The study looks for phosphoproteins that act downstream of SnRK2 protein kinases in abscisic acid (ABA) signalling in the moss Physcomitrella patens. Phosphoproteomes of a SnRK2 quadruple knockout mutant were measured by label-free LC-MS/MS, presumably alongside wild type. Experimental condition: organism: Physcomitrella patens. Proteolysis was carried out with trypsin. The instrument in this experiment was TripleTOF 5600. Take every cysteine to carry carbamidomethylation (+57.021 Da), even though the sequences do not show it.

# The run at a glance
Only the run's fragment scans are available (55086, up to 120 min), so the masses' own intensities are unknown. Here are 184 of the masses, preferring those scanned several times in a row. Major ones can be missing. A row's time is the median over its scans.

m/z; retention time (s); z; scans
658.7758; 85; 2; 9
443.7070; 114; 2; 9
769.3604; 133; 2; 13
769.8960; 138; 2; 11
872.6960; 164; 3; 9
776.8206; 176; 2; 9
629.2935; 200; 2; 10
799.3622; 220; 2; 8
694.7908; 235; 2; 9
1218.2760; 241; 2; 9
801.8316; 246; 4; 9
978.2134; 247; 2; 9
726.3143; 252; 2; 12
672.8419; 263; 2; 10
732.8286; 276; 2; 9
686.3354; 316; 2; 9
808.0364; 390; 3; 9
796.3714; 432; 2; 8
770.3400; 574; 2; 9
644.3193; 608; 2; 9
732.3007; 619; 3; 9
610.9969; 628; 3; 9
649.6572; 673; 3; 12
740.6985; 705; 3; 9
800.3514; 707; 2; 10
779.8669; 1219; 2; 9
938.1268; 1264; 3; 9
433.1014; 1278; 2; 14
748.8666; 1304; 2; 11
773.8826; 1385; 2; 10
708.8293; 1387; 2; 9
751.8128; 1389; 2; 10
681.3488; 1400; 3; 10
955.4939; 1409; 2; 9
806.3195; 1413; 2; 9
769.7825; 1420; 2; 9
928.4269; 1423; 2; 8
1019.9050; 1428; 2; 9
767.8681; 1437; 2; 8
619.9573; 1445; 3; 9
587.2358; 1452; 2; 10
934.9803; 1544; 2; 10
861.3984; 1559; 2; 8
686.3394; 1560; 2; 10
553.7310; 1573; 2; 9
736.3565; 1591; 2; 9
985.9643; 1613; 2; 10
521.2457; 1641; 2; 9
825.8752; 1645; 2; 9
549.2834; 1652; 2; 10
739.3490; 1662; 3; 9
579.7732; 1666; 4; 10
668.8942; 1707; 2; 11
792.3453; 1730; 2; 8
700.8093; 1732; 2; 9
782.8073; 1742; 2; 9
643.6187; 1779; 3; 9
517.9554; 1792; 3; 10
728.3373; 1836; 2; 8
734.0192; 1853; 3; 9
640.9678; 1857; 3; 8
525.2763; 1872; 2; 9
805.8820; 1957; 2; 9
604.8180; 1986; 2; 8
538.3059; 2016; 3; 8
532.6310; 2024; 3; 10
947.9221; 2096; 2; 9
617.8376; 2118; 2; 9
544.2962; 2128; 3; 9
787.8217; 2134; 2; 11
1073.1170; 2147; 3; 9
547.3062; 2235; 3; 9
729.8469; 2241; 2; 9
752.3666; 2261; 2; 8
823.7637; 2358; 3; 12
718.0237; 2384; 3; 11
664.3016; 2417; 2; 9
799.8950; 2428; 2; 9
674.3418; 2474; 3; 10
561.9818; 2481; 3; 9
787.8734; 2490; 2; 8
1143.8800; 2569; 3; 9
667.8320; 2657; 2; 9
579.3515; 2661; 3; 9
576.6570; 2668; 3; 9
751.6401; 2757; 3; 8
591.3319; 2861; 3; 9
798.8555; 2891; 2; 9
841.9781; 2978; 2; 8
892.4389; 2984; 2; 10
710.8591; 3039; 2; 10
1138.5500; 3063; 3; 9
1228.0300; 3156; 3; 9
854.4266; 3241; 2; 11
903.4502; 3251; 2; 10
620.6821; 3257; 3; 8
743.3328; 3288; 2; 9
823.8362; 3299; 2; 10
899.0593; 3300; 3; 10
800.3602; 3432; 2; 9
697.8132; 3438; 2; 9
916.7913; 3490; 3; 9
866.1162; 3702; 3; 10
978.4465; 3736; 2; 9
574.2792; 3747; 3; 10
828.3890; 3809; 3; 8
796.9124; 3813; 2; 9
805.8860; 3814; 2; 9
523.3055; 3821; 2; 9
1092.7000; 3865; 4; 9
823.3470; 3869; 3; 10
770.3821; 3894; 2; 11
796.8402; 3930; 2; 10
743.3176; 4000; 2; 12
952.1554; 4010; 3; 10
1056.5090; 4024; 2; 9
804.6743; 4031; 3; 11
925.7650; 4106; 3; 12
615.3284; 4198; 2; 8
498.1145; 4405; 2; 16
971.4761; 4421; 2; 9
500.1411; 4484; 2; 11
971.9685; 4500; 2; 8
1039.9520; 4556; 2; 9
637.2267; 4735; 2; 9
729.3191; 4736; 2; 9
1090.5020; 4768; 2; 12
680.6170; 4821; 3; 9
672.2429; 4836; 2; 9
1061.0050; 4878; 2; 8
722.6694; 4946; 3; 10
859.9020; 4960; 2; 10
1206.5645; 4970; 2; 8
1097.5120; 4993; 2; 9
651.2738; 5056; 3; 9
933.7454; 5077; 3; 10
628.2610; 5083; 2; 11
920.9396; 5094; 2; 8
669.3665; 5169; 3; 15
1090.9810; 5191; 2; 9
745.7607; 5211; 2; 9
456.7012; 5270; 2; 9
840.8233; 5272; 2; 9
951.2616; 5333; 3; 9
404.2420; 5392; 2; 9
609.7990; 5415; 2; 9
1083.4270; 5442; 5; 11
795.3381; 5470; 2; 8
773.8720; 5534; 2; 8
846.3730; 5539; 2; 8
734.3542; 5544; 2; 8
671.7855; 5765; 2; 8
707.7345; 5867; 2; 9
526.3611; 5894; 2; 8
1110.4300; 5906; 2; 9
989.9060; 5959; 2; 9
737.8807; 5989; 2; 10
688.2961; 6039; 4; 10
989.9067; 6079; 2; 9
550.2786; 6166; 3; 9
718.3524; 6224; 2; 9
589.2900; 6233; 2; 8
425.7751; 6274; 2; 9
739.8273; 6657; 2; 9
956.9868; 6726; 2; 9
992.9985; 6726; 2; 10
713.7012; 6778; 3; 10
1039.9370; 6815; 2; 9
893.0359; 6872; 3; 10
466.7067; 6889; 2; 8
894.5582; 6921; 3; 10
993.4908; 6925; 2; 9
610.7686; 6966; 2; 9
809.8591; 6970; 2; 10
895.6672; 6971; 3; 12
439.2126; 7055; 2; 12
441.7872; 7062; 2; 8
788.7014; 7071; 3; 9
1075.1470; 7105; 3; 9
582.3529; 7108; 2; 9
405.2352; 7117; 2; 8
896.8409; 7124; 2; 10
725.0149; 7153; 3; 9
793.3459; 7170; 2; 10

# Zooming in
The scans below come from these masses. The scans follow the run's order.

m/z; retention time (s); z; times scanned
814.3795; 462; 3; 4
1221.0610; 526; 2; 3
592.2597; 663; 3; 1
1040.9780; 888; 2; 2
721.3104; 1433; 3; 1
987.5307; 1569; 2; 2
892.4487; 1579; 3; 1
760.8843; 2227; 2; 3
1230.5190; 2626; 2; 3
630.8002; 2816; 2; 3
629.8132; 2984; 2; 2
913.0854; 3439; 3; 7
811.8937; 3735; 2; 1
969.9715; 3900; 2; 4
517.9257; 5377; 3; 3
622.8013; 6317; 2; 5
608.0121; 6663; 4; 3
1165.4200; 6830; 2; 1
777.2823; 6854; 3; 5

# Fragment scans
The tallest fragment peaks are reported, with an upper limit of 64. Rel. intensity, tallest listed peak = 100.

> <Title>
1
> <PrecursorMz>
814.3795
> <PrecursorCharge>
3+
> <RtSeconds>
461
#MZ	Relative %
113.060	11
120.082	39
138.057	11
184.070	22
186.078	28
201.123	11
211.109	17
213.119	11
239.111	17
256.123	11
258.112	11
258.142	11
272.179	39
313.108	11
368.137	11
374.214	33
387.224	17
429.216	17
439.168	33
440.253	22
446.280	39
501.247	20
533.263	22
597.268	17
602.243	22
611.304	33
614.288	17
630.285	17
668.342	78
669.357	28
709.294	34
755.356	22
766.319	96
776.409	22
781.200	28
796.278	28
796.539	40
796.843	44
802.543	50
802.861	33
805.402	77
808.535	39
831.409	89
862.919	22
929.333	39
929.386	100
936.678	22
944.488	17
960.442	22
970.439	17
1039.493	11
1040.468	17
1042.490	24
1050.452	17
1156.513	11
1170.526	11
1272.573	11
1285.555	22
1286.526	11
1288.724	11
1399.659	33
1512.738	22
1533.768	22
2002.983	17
Possible sequences:
- WEIANLADGSVDGALYGGNVS[Phospho]PR [0.90]
Annotated peaks:
ion	m/z
y3	439.168
y6	709.294
y7	766.319
y8	929.386
y9	1042.490
y11	1170.526
y12	1285.555
b3	429.216
b5	614.288
b14	1399.659
b15	1512.738
b20	2002.983
y7-H3PO4	668.342
y8-H3PO4	831.409
y9-H3PO4	944.488
b5-NH3	597.268
b10-H2O	1039.493
b10-NH3	1040.468

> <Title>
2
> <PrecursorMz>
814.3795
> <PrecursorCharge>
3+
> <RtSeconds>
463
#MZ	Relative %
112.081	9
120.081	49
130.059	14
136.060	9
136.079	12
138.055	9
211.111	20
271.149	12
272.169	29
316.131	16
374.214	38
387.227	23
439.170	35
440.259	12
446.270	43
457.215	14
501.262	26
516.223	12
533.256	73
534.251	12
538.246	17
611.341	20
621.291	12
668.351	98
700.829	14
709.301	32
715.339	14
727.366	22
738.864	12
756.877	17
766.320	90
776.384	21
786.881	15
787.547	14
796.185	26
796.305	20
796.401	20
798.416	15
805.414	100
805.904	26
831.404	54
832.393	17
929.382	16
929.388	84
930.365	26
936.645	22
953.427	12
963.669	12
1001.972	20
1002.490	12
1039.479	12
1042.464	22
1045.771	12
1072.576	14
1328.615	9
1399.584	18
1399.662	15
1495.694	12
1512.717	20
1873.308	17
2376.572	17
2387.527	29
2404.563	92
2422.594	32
The same precursor as scan 1 and at about the same time. Shared peaks include that scan's b14, b15, y3, y6, y7 and y8.
Possible sequences:
- WEIANLADGSVDGALYGGNVS[Phospho]PR [0.99]
Annotated peaks:
ion	m/z
y2	272.169
y3	439.170
y4	538.246
y6	709.301
y7	766.320
y8	929.388
y9	1042.464
b2	316.131
b6	727.366
b7	798.416
b13	1328.615
b14	1399.662
b15	1512.717
y4-H3PO4	440.259
y7-H3PO4	668.351
y8-H3PO4	831.404
b9-NH3	953.427
b10-H2O	1039.479
b15-NH3	1495.694

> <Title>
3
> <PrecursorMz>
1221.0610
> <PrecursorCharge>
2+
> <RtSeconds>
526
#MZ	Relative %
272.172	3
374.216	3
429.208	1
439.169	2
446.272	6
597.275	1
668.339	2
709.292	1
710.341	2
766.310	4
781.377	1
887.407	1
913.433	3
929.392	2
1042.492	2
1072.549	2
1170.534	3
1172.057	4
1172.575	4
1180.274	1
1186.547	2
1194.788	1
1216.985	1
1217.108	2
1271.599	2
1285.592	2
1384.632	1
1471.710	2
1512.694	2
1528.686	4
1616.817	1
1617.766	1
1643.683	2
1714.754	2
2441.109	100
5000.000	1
The same neutral mass as scan 1, at another charge. Recurring here: that scan's b3, y3, y6, y7, y8, y9 and y11.
Possible sequences:
- WEIANLADGSVDGALYGGNVS[Phospho]PR [0.99]
Annotated peaks:
ion	m/z
y2	272.172
y3	439.169
y6	709.292
y7	766.310
y8	929.392
y9	1042.492
y11	1170.534
y13	1384.632
y15	1528.686
y16	1643.683
y17	1714.754
b3	429.208
b8	913.433
b12	1271.599
y7-H3PO4	668.339
y11-H3PO4	1072.549
b5-NH3	597.275
b6-NH3	710.341
b7-NH3	781.377
precursor-H3PO4(2+)	1172.057
precursor	2441.109

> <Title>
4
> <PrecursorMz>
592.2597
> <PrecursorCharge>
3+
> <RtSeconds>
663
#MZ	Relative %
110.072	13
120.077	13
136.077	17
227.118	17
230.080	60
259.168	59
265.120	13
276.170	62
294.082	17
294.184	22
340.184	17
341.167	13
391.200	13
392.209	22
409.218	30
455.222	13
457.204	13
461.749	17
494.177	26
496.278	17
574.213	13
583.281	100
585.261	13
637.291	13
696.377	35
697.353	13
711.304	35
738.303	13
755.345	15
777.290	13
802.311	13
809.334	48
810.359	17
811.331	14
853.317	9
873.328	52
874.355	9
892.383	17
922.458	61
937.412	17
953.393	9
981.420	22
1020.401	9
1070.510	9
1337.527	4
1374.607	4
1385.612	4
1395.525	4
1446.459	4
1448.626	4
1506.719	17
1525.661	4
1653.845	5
Possible sequences:
- TS[Phospho]PSREDPELSSFSR [0.70]
- T[Phospho]SPSREDPELSSFSR [0.15]
- TSPS[Phospho]REDPELSSFSR [0.05]
The doubt is over which residue is modified.
Annotated peaks (first sequence):
ion	m/z
y3	409.218
y5	583.281
y6	696.377
y8	922.458
y13	1506.719
b7	853.317
b7-H3PO4	755.345
b9-H3PO4	981.420
PEL internal	340.184
PSRED internal	585.261

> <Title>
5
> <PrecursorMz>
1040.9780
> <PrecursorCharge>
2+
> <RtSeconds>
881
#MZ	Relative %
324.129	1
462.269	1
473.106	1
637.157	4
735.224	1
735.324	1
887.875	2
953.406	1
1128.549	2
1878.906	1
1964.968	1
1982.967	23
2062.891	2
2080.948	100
Possible sequences:
- SDS[Phospho]RLSNLPENGQPAYPR [0.25]
- SDSRLS[Phospho]NLPENGQPAYPR [0.20]
- S[Phospho]DSRLSNLPENGQPAYPR [0.15]
The doubt is over which residue is modified.
Annotated peaks (first sequence):
ion	m/z
y10	1128.549
y16	1878.906
b8	953.406
precursor	2080.948

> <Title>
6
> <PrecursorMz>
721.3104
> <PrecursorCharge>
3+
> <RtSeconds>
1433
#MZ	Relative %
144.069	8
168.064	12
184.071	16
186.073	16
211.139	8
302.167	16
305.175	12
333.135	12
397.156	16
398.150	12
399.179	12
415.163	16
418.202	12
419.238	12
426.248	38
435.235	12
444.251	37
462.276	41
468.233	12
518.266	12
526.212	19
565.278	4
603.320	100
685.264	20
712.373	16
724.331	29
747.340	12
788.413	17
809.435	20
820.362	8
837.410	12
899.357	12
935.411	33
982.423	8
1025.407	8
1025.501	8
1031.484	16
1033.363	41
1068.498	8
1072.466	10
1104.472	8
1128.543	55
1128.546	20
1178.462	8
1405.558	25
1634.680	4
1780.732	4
Possible sequences:
- S[Phospho]DSRLS[Phospho]NLPENGQPAYPR isolated at M+1 [0.40]
- S[Phospho]DS[Phospho]RLSNLPENGQPAYPR isolated at M+1 [0.25]
- SDS[Phospho]RLS[Phospho]NLPENGQPAYPR isolated at M+1 [0.15]
The doubt is over which residue is modified.
Annotated peaks (first sequence):
ion	m/z
y3	435.235
y5	603.320
y5(2+)	302.167
y7	788.413
y9	1031.484
y10	1128.543
b8	1033.363
y3-NH3	418.202
b8-H3PO4	935.411

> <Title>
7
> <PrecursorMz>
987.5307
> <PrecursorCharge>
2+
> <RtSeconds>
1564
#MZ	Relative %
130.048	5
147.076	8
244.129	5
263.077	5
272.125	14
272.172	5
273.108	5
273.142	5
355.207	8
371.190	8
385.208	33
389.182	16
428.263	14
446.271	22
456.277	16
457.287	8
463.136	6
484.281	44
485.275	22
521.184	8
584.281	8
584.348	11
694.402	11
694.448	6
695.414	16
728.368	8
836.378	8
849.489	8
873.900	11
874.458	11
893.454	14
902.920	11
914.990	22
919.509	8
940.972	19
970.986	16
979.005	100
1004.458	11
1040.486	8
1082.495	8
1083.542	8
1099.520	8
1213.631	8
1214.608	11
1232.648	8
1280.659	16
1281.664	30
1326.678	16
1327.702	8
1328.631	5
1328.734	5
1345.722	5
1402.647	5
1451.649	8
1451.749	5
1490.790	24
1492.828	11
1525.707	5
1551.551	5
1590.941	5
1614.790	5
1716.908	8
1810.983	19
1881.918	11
Possible sequences:
- DGVLVPIPQYPLYSATIQ [0.65]
Annotated peaks:
ion	m/z
y1	147.076
y11	1280.659
y13	1490.790
b3	272.125
b4	385.208
b5	484.281
b7	694.402
b9	919.509
y1-NH3	130.048
y8-H2O	874.458
b17-NH3	1810.983
a3	244.129
precursor-NH3(2+)	979.005
PQY internal	389.182

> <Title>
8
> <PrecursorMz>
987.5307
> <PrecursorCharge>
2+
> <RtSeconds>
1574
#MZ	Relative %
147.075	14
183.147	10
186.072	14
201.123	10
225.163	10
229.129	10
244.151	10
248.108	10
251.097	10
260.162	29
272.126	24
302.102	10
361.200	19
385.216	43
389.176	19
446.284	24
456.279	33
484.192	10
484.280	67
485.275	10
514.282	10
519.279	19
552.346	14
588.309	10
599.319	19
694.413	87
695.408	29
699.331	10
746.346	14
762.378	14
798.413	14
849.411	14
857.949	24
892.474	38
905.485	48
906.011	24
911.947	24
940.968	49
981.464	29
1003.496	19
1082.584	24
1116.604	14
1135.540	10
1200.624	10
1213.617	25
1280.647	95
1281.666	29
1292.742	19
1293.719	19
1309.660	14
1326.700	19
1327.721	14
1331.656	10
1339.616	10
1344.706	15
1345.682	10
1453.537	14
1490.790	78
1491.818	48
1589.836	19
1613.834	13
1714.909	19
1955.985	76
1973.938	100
Possible sequences:
- DGVLVPIPQYPLYSATIQ [0.99]
Annotated peaks:
ion	m/z
y1	147.075
y2	260.162
y5	519.279
y8	892.474
y11	1280.647
y13	1490.790
y14	1589.836
b3	272.126
b4	385.216
b5	484.280
b7	694.413
b10	1082.584
b12	1292.742
b15	1613.834
b16	1714.909
a5	456.279
PIPQY internal	599.319
PQYPLY internal	762.378

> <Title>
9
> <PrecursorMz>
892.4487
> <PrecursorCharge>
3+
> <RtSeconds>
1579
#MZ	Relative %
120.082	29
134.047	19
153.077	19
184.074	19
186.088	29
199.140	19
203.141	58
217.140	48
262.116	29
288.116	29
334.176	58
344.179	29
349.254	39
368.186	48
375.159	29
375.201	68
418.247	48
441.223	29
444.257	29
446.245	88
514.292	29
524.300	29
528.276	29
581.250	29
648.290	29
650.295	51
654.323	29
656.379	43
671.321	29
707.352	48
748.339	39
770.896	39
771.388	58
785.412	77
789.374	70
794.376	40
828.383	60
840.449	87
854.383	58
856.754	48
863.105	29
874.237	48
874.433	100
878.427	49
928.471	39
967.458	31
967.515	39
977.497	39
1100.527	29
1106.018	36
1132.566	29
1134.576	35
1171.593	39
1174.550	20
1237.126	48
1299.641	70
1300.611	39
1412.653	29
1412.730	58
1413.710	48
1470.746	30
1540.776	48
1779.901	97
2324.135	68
Possible sequences:
- LFNAPIEEGEQAIGAGTVGSSEAIMLA [0.90]
Annotated peaks:
ion	m/z
y2	203.141
y3	334.176
y9	878.427
y10	977.497
b3	375.201
b4	446.245
b6	656.379
b7	785.412
b10	1100.527
b12	1299.641
b13	1412.730
b15	1540.776
b18-H2O	1779.901
b24-H2O	2324.135
a4	418.247
GAG internal	186.088
immonium F	120.082

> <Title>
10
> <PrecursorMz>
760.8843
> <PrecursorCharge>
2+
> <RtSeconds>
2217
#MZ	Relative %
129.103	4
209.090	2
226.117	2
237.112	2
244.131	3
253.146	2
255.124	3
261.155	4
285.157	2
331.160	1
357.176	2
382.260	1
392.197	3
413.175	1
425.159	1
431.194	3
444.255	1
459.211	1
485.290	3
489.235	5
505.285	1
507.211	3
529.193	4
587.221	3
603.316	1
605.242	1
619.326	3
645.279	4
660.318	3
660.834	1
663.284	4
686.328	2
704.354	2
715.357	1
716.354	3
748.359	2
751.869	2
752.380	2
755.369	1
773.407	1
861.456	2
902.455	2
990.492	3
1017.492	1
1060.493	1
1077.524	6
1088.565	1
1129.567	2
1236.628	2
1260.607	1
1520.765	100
Possible sequences:
- LSDKSELENLMNK [0.99]
Annotated peaks:
ion	m/z
y2	261.155
y3	392.197
y4	505.285
y5	619.326
y6	748.359
y7	861.456
y8	990.492
y9	1077.524
y10(2+)	603.316
y11(2+)	660.834
y12(2+)	704.354
b6	660.318
b7	773.407
b8	902.455
b10	1129.567
b11	1260.607
y1-H2O	129.103
y2-NH3	244.131
y9-NH3	1060.493
precursor-H2O(2+)	751.869
precursor-NH3(2+)	752.380
precursor	1520.765
SDK internal	331.160
LEN internal	357.176
SELE internal	459.211

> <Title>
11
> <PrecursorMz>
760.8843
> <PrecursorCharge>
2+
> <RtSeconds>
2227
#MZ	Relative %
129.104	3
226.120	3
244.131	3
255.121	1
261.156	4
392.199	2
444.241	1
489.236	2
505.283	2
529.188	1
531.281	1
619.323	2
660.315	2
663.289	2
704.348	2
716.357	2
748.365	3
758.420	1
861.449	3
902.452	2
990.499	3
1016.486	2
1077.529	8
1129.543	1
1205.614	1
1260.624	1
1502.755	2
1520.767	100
Same precursor as scan 10 and at about the same time. The peaks in common include scan 10's y3, y4, y5, y6, y7, y8, y9 and y12(2+).
Possible sequences:
- LSDKSELENLMNK [0.99]
Annotated peaks:
ion	m/z
y2	261.156
y3	392.199
y4	505.283
y5	619.323
y6	748.365
y7	861.449
y8	990.499
y9	1077.529
y10	1205.614
y12(2+)	704.348
b4	444.241
b5	531.281
b6	660.315
b8	902.452
b9	1016.486
b11	1260.624
y1-H2O	129.104
y2-NH3	244.131
precursor	1520.767

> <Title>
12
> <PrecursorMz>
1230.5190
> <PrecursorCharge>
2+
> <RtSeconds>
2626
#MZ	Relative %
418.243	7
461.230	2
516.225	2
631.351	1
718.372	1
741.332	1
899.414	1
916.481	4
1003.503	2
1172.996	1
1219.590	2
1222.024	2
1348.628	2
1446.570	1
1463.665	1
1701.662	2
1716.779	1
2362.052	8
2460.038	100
Possible sequences:
- GSGEDSLLS[Phospho]ADESESPTSGLNAEK [0.45]
- GSGEDS[Phospho]LLSADESESPTSGLNAEK [0.25]
- GS[Phospho]GEDSLLSADESESPTSGLNAEK [0.15]
The doubt is over which residue is modified.
Annotated peaks (first sequence):
ion	m/z
y4	461.230
y6	631.351
y7	718.372
y9	916.481
y10	1003.503
y12	1219.590
y13	1348.628
y14	1463.665
y16	1701.662
y17-H3PO4	1716.779
b8-H2O	741.332
b10-H3PO4	899.414
b15-H3PO4	1446.570
precursor-NH3(2+)	1222.024
precursor	2460.038

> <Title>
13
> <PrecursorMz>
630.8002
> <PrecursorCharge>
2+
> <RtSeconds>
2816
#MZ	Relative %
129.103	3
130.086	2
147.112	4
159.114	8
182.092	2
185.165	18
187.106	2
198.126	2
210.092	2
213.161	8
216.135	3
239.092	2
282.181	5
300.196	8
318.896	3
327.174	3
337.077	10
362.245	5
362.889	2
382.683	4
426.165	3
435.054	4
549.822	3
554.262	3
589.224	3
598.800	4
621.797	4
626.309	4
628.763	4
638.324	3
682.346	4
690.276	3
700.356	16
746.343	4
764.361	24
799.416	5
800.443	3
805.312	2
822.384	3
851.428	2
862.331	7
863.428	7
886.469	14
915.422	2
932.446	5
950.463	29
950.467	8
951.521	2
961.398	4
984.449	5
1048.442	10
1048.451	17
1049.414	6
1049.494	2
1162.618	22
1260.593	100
Possible sequences:
- LVSVGS[Phospho]M[Oxidation]ESKK [0.98]
Annotated peaks:
ion	m/z
y1	147.112
y3	362.245
y5	638.324
y6	805.312
y7	862.331
y8	961.398
y9	1048.442
b2	213.161
b3	300.196
y1-H2O	129.103
y1-NH3	130.086
y7-H3PO4	764.361
y7-H3PO4(2+)	382.683
y8-H3PO4	863.428
y9-H3PO4	950.463
y9-CH4SO	984.449
b3-H2O	282.181
a2	185.165
precursor-CH4SO(2+)	598.800
precursor-H2O(2+)	621.797
precursor	1260.593

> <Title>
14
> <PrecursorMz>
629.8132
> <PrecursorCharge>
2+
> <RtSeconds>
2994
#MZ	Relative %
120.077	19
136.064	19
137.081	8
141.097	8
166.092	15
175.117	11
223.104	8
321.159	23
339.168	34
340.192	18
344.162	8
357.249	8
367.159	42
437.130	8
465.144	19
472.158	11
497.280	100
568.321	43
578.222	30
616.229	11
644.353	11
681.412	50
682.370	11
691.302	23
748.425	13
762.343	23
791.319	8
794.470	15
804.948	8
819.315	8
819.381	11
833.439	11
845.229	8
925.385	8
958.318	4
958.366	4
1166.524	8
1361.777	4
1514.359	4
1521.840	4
Possible sequences:
- [Gln->pyro-Glu]-QSS[Phospho]VLLAPPQR [0.80]
- [Gln->pyro-Glu]-QS[Phospho]SVLLAPPQR [0.15]
The doubt is over which residue is modified.
Annotated peaks (first sequence):
ion	m/z
y1	175.117
y4	497.280
y5	568.321
y6	681.412
b4	465.144
b5	578.222
b6	691.302
b7	762.343
b4-H3PO4	367.159

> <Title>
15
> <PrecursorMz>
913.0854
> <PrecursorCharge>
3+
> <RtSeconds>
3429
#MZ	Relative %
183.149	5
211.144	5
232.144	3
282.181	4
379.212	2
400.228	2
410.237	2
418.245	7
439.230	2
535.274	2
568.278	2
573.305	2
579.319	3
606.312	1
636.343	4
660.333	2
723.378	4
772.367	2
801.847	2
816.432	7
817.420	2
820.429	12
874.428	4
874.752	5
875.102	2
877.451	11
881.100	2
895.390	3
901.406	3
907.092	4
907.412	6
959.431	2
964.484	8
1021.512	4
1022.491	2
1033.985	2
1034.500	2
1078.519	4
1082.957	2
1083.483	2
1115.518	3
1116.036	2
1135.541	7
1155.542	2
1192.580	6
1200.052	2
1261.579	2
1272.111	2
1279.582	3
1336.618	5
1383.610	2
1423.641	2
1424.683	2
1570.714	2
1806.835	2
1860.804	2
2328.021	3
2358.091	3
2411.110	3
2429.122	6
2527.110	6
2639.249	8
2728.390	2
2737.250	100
Possible sequences:
- PLAQYSRPS[Phospho]SFSGSGGGGSGPSGSLFGR [0.50]
- PLAQYSRPSS[Phospho]FSGSGGGGSGPSGSLFGR [0.50]
The doubt is over which residue is modified.
Annotated peaks (first sequence):
ion	m/z
y2	232.144
y3	379.212
y5	579.319
y6	636.343
y7	723.378
y8	820.429
y9	877.451
y9(2+)	439.230
y10	964.484
y11	1021.512
y12	1078.519
y13	1135.541
y13(2+)	568.278
y14	1192.580
y15	1279.582
y16	1336.618
y17	1423.641
y18	1570.714
y23(2+)	1082.957
y24	2328.021
y26	2527.110
b2	211.144
b3	282.181
b4	410.237
b5	573.305
b6	660.333
b7	816.432
b15(2+)	801.847
b19	1860.804
y15-H2O	1261.579
y23-H3PO4(2+)	1033.985
y24-H3PO4(2+)	1115.518
y25-H3PO4	2358.091
y26-H3PO4	2429.122
b10-H3PO4(2+)	535.274
b12-H2O	1383.610
a2	183.149
precursor-H2O(3+)	907.092
precursor-NH3(3+)	907.412

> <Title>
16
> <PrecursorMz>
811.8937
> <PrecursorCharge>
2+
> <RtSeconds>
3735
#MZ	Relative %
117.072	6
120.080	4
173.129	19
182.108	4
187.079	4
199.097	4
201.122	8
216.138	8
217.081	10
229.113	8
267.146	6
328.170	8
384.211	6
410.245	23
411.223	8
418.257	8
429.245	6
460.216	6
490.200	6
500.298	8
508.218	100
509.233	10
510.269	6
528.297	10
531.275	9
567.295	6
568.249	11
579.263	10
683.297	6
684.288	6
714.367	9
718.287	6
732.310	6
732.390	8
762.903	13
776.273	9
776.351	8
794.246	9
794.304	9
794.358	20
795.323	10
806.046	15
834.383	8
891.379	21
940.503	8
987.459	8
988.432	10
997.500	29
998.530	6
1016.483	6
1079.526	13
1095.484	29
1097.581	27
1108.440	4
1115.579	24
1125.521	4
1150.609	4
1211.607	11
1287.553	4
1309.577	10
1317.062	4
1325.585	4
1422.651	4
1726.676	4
Possible sequences:
- TVLDVGFGGPTAPPS[Phospho]K [0.99]
Annotated peaks:
ion	m/z
y4	508.218
y5	579.263
y8	834.383
y11	1095.484
y13	1309.577
y14	1422.651
b2	201.122
b5	528.297
b7	732.390
b12	1115.579
y2-H3PO4	216.138
y4-H3PO4	410.245
y4-H2O	490.200
y10-H3PO4	940.503
y11-H3PO4	997.500
y13-H3PO4	1211.607
b4-H2O	411.223
b12-H2O	1097.581
a2	173.129
precursor-H3PO4(2+)	762.903
immonium F	120.080

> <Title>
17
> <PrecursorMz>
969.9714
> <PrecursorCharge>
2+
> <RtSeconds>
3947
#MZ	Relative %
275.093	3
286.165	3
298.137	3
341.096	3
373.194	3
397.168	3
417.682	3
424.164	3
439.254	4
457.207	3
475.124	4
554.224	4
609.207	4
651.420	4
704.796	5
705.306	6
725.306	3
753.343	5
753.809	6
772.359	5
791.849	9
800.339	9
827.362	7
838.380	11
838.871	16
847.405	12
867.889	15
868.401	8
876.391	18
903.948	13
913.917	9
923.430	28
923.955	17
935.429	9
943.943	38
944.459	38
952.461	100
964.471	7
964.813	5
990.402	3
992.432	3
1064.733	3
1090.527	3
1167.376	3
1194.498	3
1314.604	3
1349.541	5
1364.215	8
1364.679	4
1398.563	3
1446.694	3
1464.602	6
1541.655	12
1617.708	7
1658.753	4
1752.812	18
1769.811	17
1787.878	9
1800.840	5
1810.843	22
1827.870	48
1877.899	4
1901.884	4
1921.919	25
Possible sequences: no peptide assigned

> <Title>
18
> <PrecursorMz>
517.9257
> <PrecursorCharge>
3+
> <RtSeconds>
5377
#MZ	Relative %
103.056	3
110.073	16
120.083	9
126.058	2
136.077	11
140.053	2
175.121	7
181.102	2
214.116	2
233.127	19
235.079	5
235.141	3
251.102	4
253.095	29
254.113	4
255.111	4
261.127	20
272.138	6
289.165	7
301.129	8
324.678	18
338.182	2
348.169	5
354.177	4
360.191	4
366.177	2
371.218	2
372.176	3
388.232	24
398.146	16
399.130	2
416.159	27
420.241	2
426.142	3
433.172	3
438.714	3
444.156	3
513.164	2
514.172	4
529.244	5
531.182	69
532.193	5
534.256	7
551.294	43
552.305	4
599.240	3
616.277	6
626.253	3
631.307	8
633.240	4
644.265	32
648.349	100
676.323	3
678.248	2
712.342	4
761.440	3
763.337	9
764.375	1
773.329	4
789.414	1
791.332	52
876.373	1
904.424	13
Possible sequences:
- DYHDIFLPYVNR [0.99]
Annotated peaks:
ion	m/z
y1	175.121
y2	289.165
y3	388.232
y4	551.294
y5	648.349
y5(2+)	324.678
y6	761.440
b3	416.159
b4	531.182
b5	644.265
b6	791.332
b7	904.424
y2-NH3	272.138
y5-NH3	631.307
b3-H2O	398.146
b4-H2O	513.164
b5-H2O	626.253
b6-H2O	773.329
a2	251.102
a5	616.277
HD internal	253.095
YH internal	301.129
PYV internal	360.191
HDI internal	366.177
YHDI internal	529.244
immonium H	110.073
immonium F	120.083
immonium Y	136.077

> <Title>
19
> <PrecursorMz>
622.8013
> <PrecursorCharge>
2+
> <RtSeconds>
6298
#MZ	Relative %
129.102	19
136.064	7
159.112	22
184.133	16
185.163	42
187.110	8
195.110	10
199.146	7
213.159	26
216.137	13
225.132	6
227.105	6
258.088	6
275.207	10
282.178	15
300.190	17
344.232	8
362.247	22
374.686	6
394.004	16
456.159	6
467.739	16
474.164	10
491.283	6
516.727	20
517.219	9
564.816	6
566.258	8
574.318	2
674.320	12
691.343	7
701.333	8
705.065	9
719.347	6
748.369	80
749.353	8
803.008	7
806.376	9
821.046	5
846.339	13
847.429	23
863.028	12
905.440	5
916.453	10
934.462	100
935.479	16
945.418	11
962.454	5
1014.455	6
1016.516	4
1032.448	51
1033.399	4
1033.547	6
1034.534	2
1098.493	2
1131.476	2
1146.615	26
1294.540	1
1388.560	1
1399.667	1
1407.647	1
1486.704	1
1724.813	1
Relative to scan 13, this peptide measures about 16.00 Da lighter. Shared peaks include that scan's b2 and b3. Shifted by that mass: scan 13's y7 to 846.339, y8 to 945.418, y9 to 1032.448.
Possible sequences:
- LVSVGS[Phospho]MESKK [0.95]
Annotated peaks:
ion	m/z
y2	275.207
y4	491.283
y7	846.339
y8	945.418
y9	1032.448
y9(2+)	516.727
y10(2+)	566.258
b2	213.159
b3	300.190
b10	1098.493
y1-H2O	129.102
y3-H2O	344.232
y6-H3PO4	691.343
y7-H3PO4	748.369
y7-H3PO4(2+)	374.686
y8-H3PO4	847.429
y9-H3PO4	934.462
y9-H3PO4(2+)	467.739
y10-H3PO4	1033.547
b3-H2O	282.178
a2	185.163
SK internal	216.137

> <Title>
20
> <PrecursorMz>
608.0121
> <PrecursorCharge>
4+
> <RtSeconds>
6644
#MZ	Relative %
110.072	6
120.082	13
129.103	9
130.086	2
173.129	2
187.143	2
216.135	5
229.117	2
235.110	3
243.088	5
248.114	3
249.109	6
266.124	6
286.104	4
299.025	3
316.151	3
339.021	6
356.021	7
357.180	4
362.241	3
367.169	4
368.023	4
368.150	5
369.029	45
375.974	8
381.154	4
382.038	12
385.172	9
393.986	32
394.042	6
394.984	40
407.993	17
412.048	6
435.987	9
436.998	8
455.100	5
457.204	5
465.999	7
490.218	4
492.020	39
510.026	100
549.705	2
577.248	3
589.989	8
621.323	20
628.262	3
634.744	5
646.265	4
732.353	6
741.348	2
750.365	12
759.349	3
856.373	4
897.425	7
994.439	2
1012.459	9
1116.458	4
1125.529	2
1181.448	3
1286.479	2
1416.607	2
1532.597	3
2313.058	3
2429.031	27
Possible sequences:
- HQHSSS[Phospho]LDGSTSLDFEGSDSKK [0.50]
- HQHSSSLDGS[Phospho]TSLDFEGSDSKK [0.25]
- HQHSSSLDGSTS[Phospho]LDFEGSDSKK [0.10]
- HQHSSSLDGST[Phospho]SLDFEGSDSKK [0.05]
The doubt is over which residue is modified.
Annotated peaks (first sequence):
ion	m/z
y3	362.241
y6	621.323
y7	750.365
y8	897.425
y9	1012.459
y10	1125.529
b2	266.124
b4	490.218
b5	577.248
b14	1532.597
y1-H2O	129.103
y1-NH3	130.086
y7-H2O	732.353
y7-NH3(2+)	367.169
y9-H2O	994.439
b2-H2O	248.114
b3-H2O	385.172
b6-H3PO4	646.265
b7-H3PO4	759.349
b10-H2O(2+)	549.705
b12-H2O	1286.479
precursor	2429.031
SLD internal	316.151
immonium H	110.072
immonium F	120.082

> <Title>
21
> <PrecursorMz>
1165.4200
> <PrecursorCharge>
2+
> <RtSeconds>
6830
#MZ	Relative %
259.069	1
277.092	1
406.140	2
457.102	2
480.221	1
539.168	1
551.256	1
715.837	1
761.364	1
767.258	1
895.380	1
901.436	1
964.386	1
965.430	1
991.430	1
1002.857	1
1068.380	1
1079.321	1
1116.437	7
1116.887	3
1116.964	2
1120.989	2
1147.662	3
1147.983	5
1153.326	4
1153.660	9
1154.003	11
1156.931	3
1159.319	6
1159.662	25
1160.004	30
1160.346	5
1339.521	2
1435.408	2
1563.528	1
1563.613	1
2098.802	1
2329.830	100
Possible sequences:
- IDHERDES[Phospho]EAADDVEM[Oxidation]EED [0.90]
Annotated peaks:
ion	m/z
y4	539.168
y9	1068.380
b7	895.380
b13	1563.528
b18-H3PO4	2098.802
precursor-H3PO4(2+)	1116.437
precursor	2329.830

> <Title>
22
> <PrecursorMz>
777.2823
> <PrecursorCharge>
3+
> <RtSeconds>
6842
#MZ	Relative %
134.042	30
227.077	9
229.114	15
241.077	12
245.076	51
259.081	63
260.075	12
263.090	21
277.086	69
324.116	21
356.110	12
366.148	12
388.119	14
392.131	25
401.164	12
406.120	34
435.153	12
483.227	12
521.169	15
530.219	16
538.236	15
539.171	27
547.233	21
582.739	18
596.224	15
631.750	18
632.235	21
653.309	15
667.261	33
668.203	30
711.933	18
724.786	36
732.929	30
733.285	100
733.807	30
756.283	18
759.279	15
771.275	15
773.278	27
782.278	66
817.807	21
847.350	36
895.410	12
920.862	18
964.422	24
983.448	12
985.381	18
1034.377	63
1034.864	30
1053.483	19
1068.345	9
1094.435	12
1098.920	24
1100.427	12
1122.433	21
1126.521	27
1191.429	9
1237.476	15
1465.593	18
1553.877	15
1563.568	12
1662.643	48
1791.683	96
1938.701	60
Possible sequences:
- IDHERDES[Phospho]EAADDVEM[Oxidation]EED [0.99]
Annotated peaks:
ion	m/z
y1	134.042
y2	263.090
y3	392.131
y4	539.171
y5	668.203
b2	229.114
b7	895.410
b9	1191.429
b9(2+)	596.224
b10(2+)	631.750
b11(2+)	667.261
b12(2+)	724.786
b13	1563.568
b13(2+)	782.278
b14	1662.643
b15	1791.683
b16	1938.701
b17(2+)	1034.377
b18(2+)	1098.920
y2-H2O	245.076
b8-H3PO4	964.422
b9-H3PO4(2+)	547.233
b10-H3PO4(2+)	582.739
b13-H3PO4	1465.593
b13-H3PO4(2+)	733.285
b13-H2O(2+)	773.278
b15-H3PO4(2+)	847.350
b16-H3PO4(2+)	920.862
b17-H3PO4(2+)	985.381
precursor-H2O(3+)	771.275
EM[Oxidation] internal	277.086
DHER internal	538.236

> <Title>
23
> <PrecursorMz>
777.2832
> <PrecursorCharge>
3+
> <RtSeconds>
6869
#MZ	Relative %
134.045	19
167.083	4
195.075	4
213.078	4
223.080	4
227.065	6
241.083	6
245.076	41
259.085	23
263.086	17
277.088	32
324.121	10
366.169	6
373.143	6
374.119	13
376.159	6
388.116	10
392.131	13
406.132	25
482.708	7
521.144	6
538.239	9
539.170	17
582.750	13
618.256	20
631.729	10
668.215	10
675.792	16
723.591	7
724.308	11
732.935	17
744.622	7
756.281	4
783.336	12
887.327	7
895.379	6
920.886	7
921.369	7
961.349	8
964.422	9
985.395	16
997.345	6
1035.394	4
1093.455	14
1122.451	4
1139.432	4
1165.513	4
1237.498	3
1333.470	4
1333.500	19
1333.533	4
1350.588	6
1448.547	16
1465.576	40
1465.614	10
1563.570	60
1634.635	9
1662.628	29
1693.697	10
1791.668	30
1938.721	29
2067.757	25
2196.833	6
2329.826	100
Same precursor as scan 22 and at about the same time. Shared peaks include scan 22's b14, b15, b16, y1, y2, y3, y4 and y5.
Possible sequences:
- IDHERDES[Phospho]EAADDVEM[Oxidation]EED [0.99]
Annotated peaks:
ion	m/z
y1	134.045
y2	263.086
y3	392.131
y4	539.170
y5	668.215
y8	997.345
b7	895.379
b10(2+)	631.729
b11	1333.500
b12	1448.547
b13	1563.570
b14	1662.628
b15	1791.668
b16	1938.721
b17	2067.757
b18	2196.833
y2-H2O	245.076
y3-H2O	374.119
b8-H3PO4	964.422
b8-H3PO4(2+)	482.708
b9-H3PO4	1093.455
b10-H3PO4(2+)	582.750
b11-H3PO4(2+)	618.256
b12-H3PO4(2+)	675.792
b13-H3PO4	1465.576
b15-H3PO4	1693.697
b15-H2O(2+)	887.327
b16-H3PO4(2+)	920.886
b16-NH3(2+)	961.349
b17-H3PO4(2+)	985.395
a14	1634.635
precursor-H3PO4(3+)	744.622
precursor	2329.826
EM[Oxidation] internal	277.088
EM[Oxidation]E-H2O internal	388.116
EM[Oxidation]E internal	406.132
DHER internal	538.239

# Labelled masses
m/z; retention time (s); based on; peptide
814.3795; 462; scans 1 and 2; WEIANLADGSVDGALYGGNVS[Phospho]PR
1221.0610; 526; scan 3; WEIANLADGSVDGALYGGNVS[Phospho]PR
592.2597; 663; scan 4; TS[Phospho]PSREDPELSSFSR (site uncertain)
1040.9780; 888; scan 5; SDS[Phospho]RLSNLPENGQPAYPR (only a guess)
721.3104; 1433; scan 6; S[Phospho]DSRLS[Phospho]NLPENGQPAYPR isolated at M+1 (only a guess)
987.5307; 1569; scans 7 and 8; DGVLVPIPQYPLYSATIQ
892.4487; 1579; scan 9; LFNAPIEEGEQAIGAGTVGSSEAIMLA
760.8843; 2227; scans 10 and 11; LSDKSELENLMNK
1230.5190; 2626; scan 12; GSGEDSLLS[Phospho]ADESESPTSGLNAEK (site uncertain)
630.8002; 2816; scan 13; LVSVGS[Phospho]M[Oxidation]ESKK
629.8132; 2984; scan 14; [Gln->pyro-Glu]-QSS[Phospho]VLLAPPQR (site uncertain)
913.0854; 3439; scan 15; PLAQYSRPS[Phospho]SFSGSGGGGSGPSGSLFGR (site uncertain)
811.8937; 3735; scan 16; TVLDVGFGGPTAPPS[Phospho]K
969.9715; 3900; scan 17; unlabelled
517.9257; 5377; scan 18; DYHDIFLPYVNR
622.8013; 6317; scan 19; LVSVGS[Phospho]MESKK
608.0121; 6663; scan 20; HQHSSS[Phospho]LDGSTSLDFEGSDSKK (site uncertain)
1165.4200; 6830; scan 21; IDHERDES[Phospho]EAADDVEM[Oxidation]EED
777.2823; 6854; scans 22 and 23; IDHERDES[Phospho]EAADDVEM[Oxidation]EED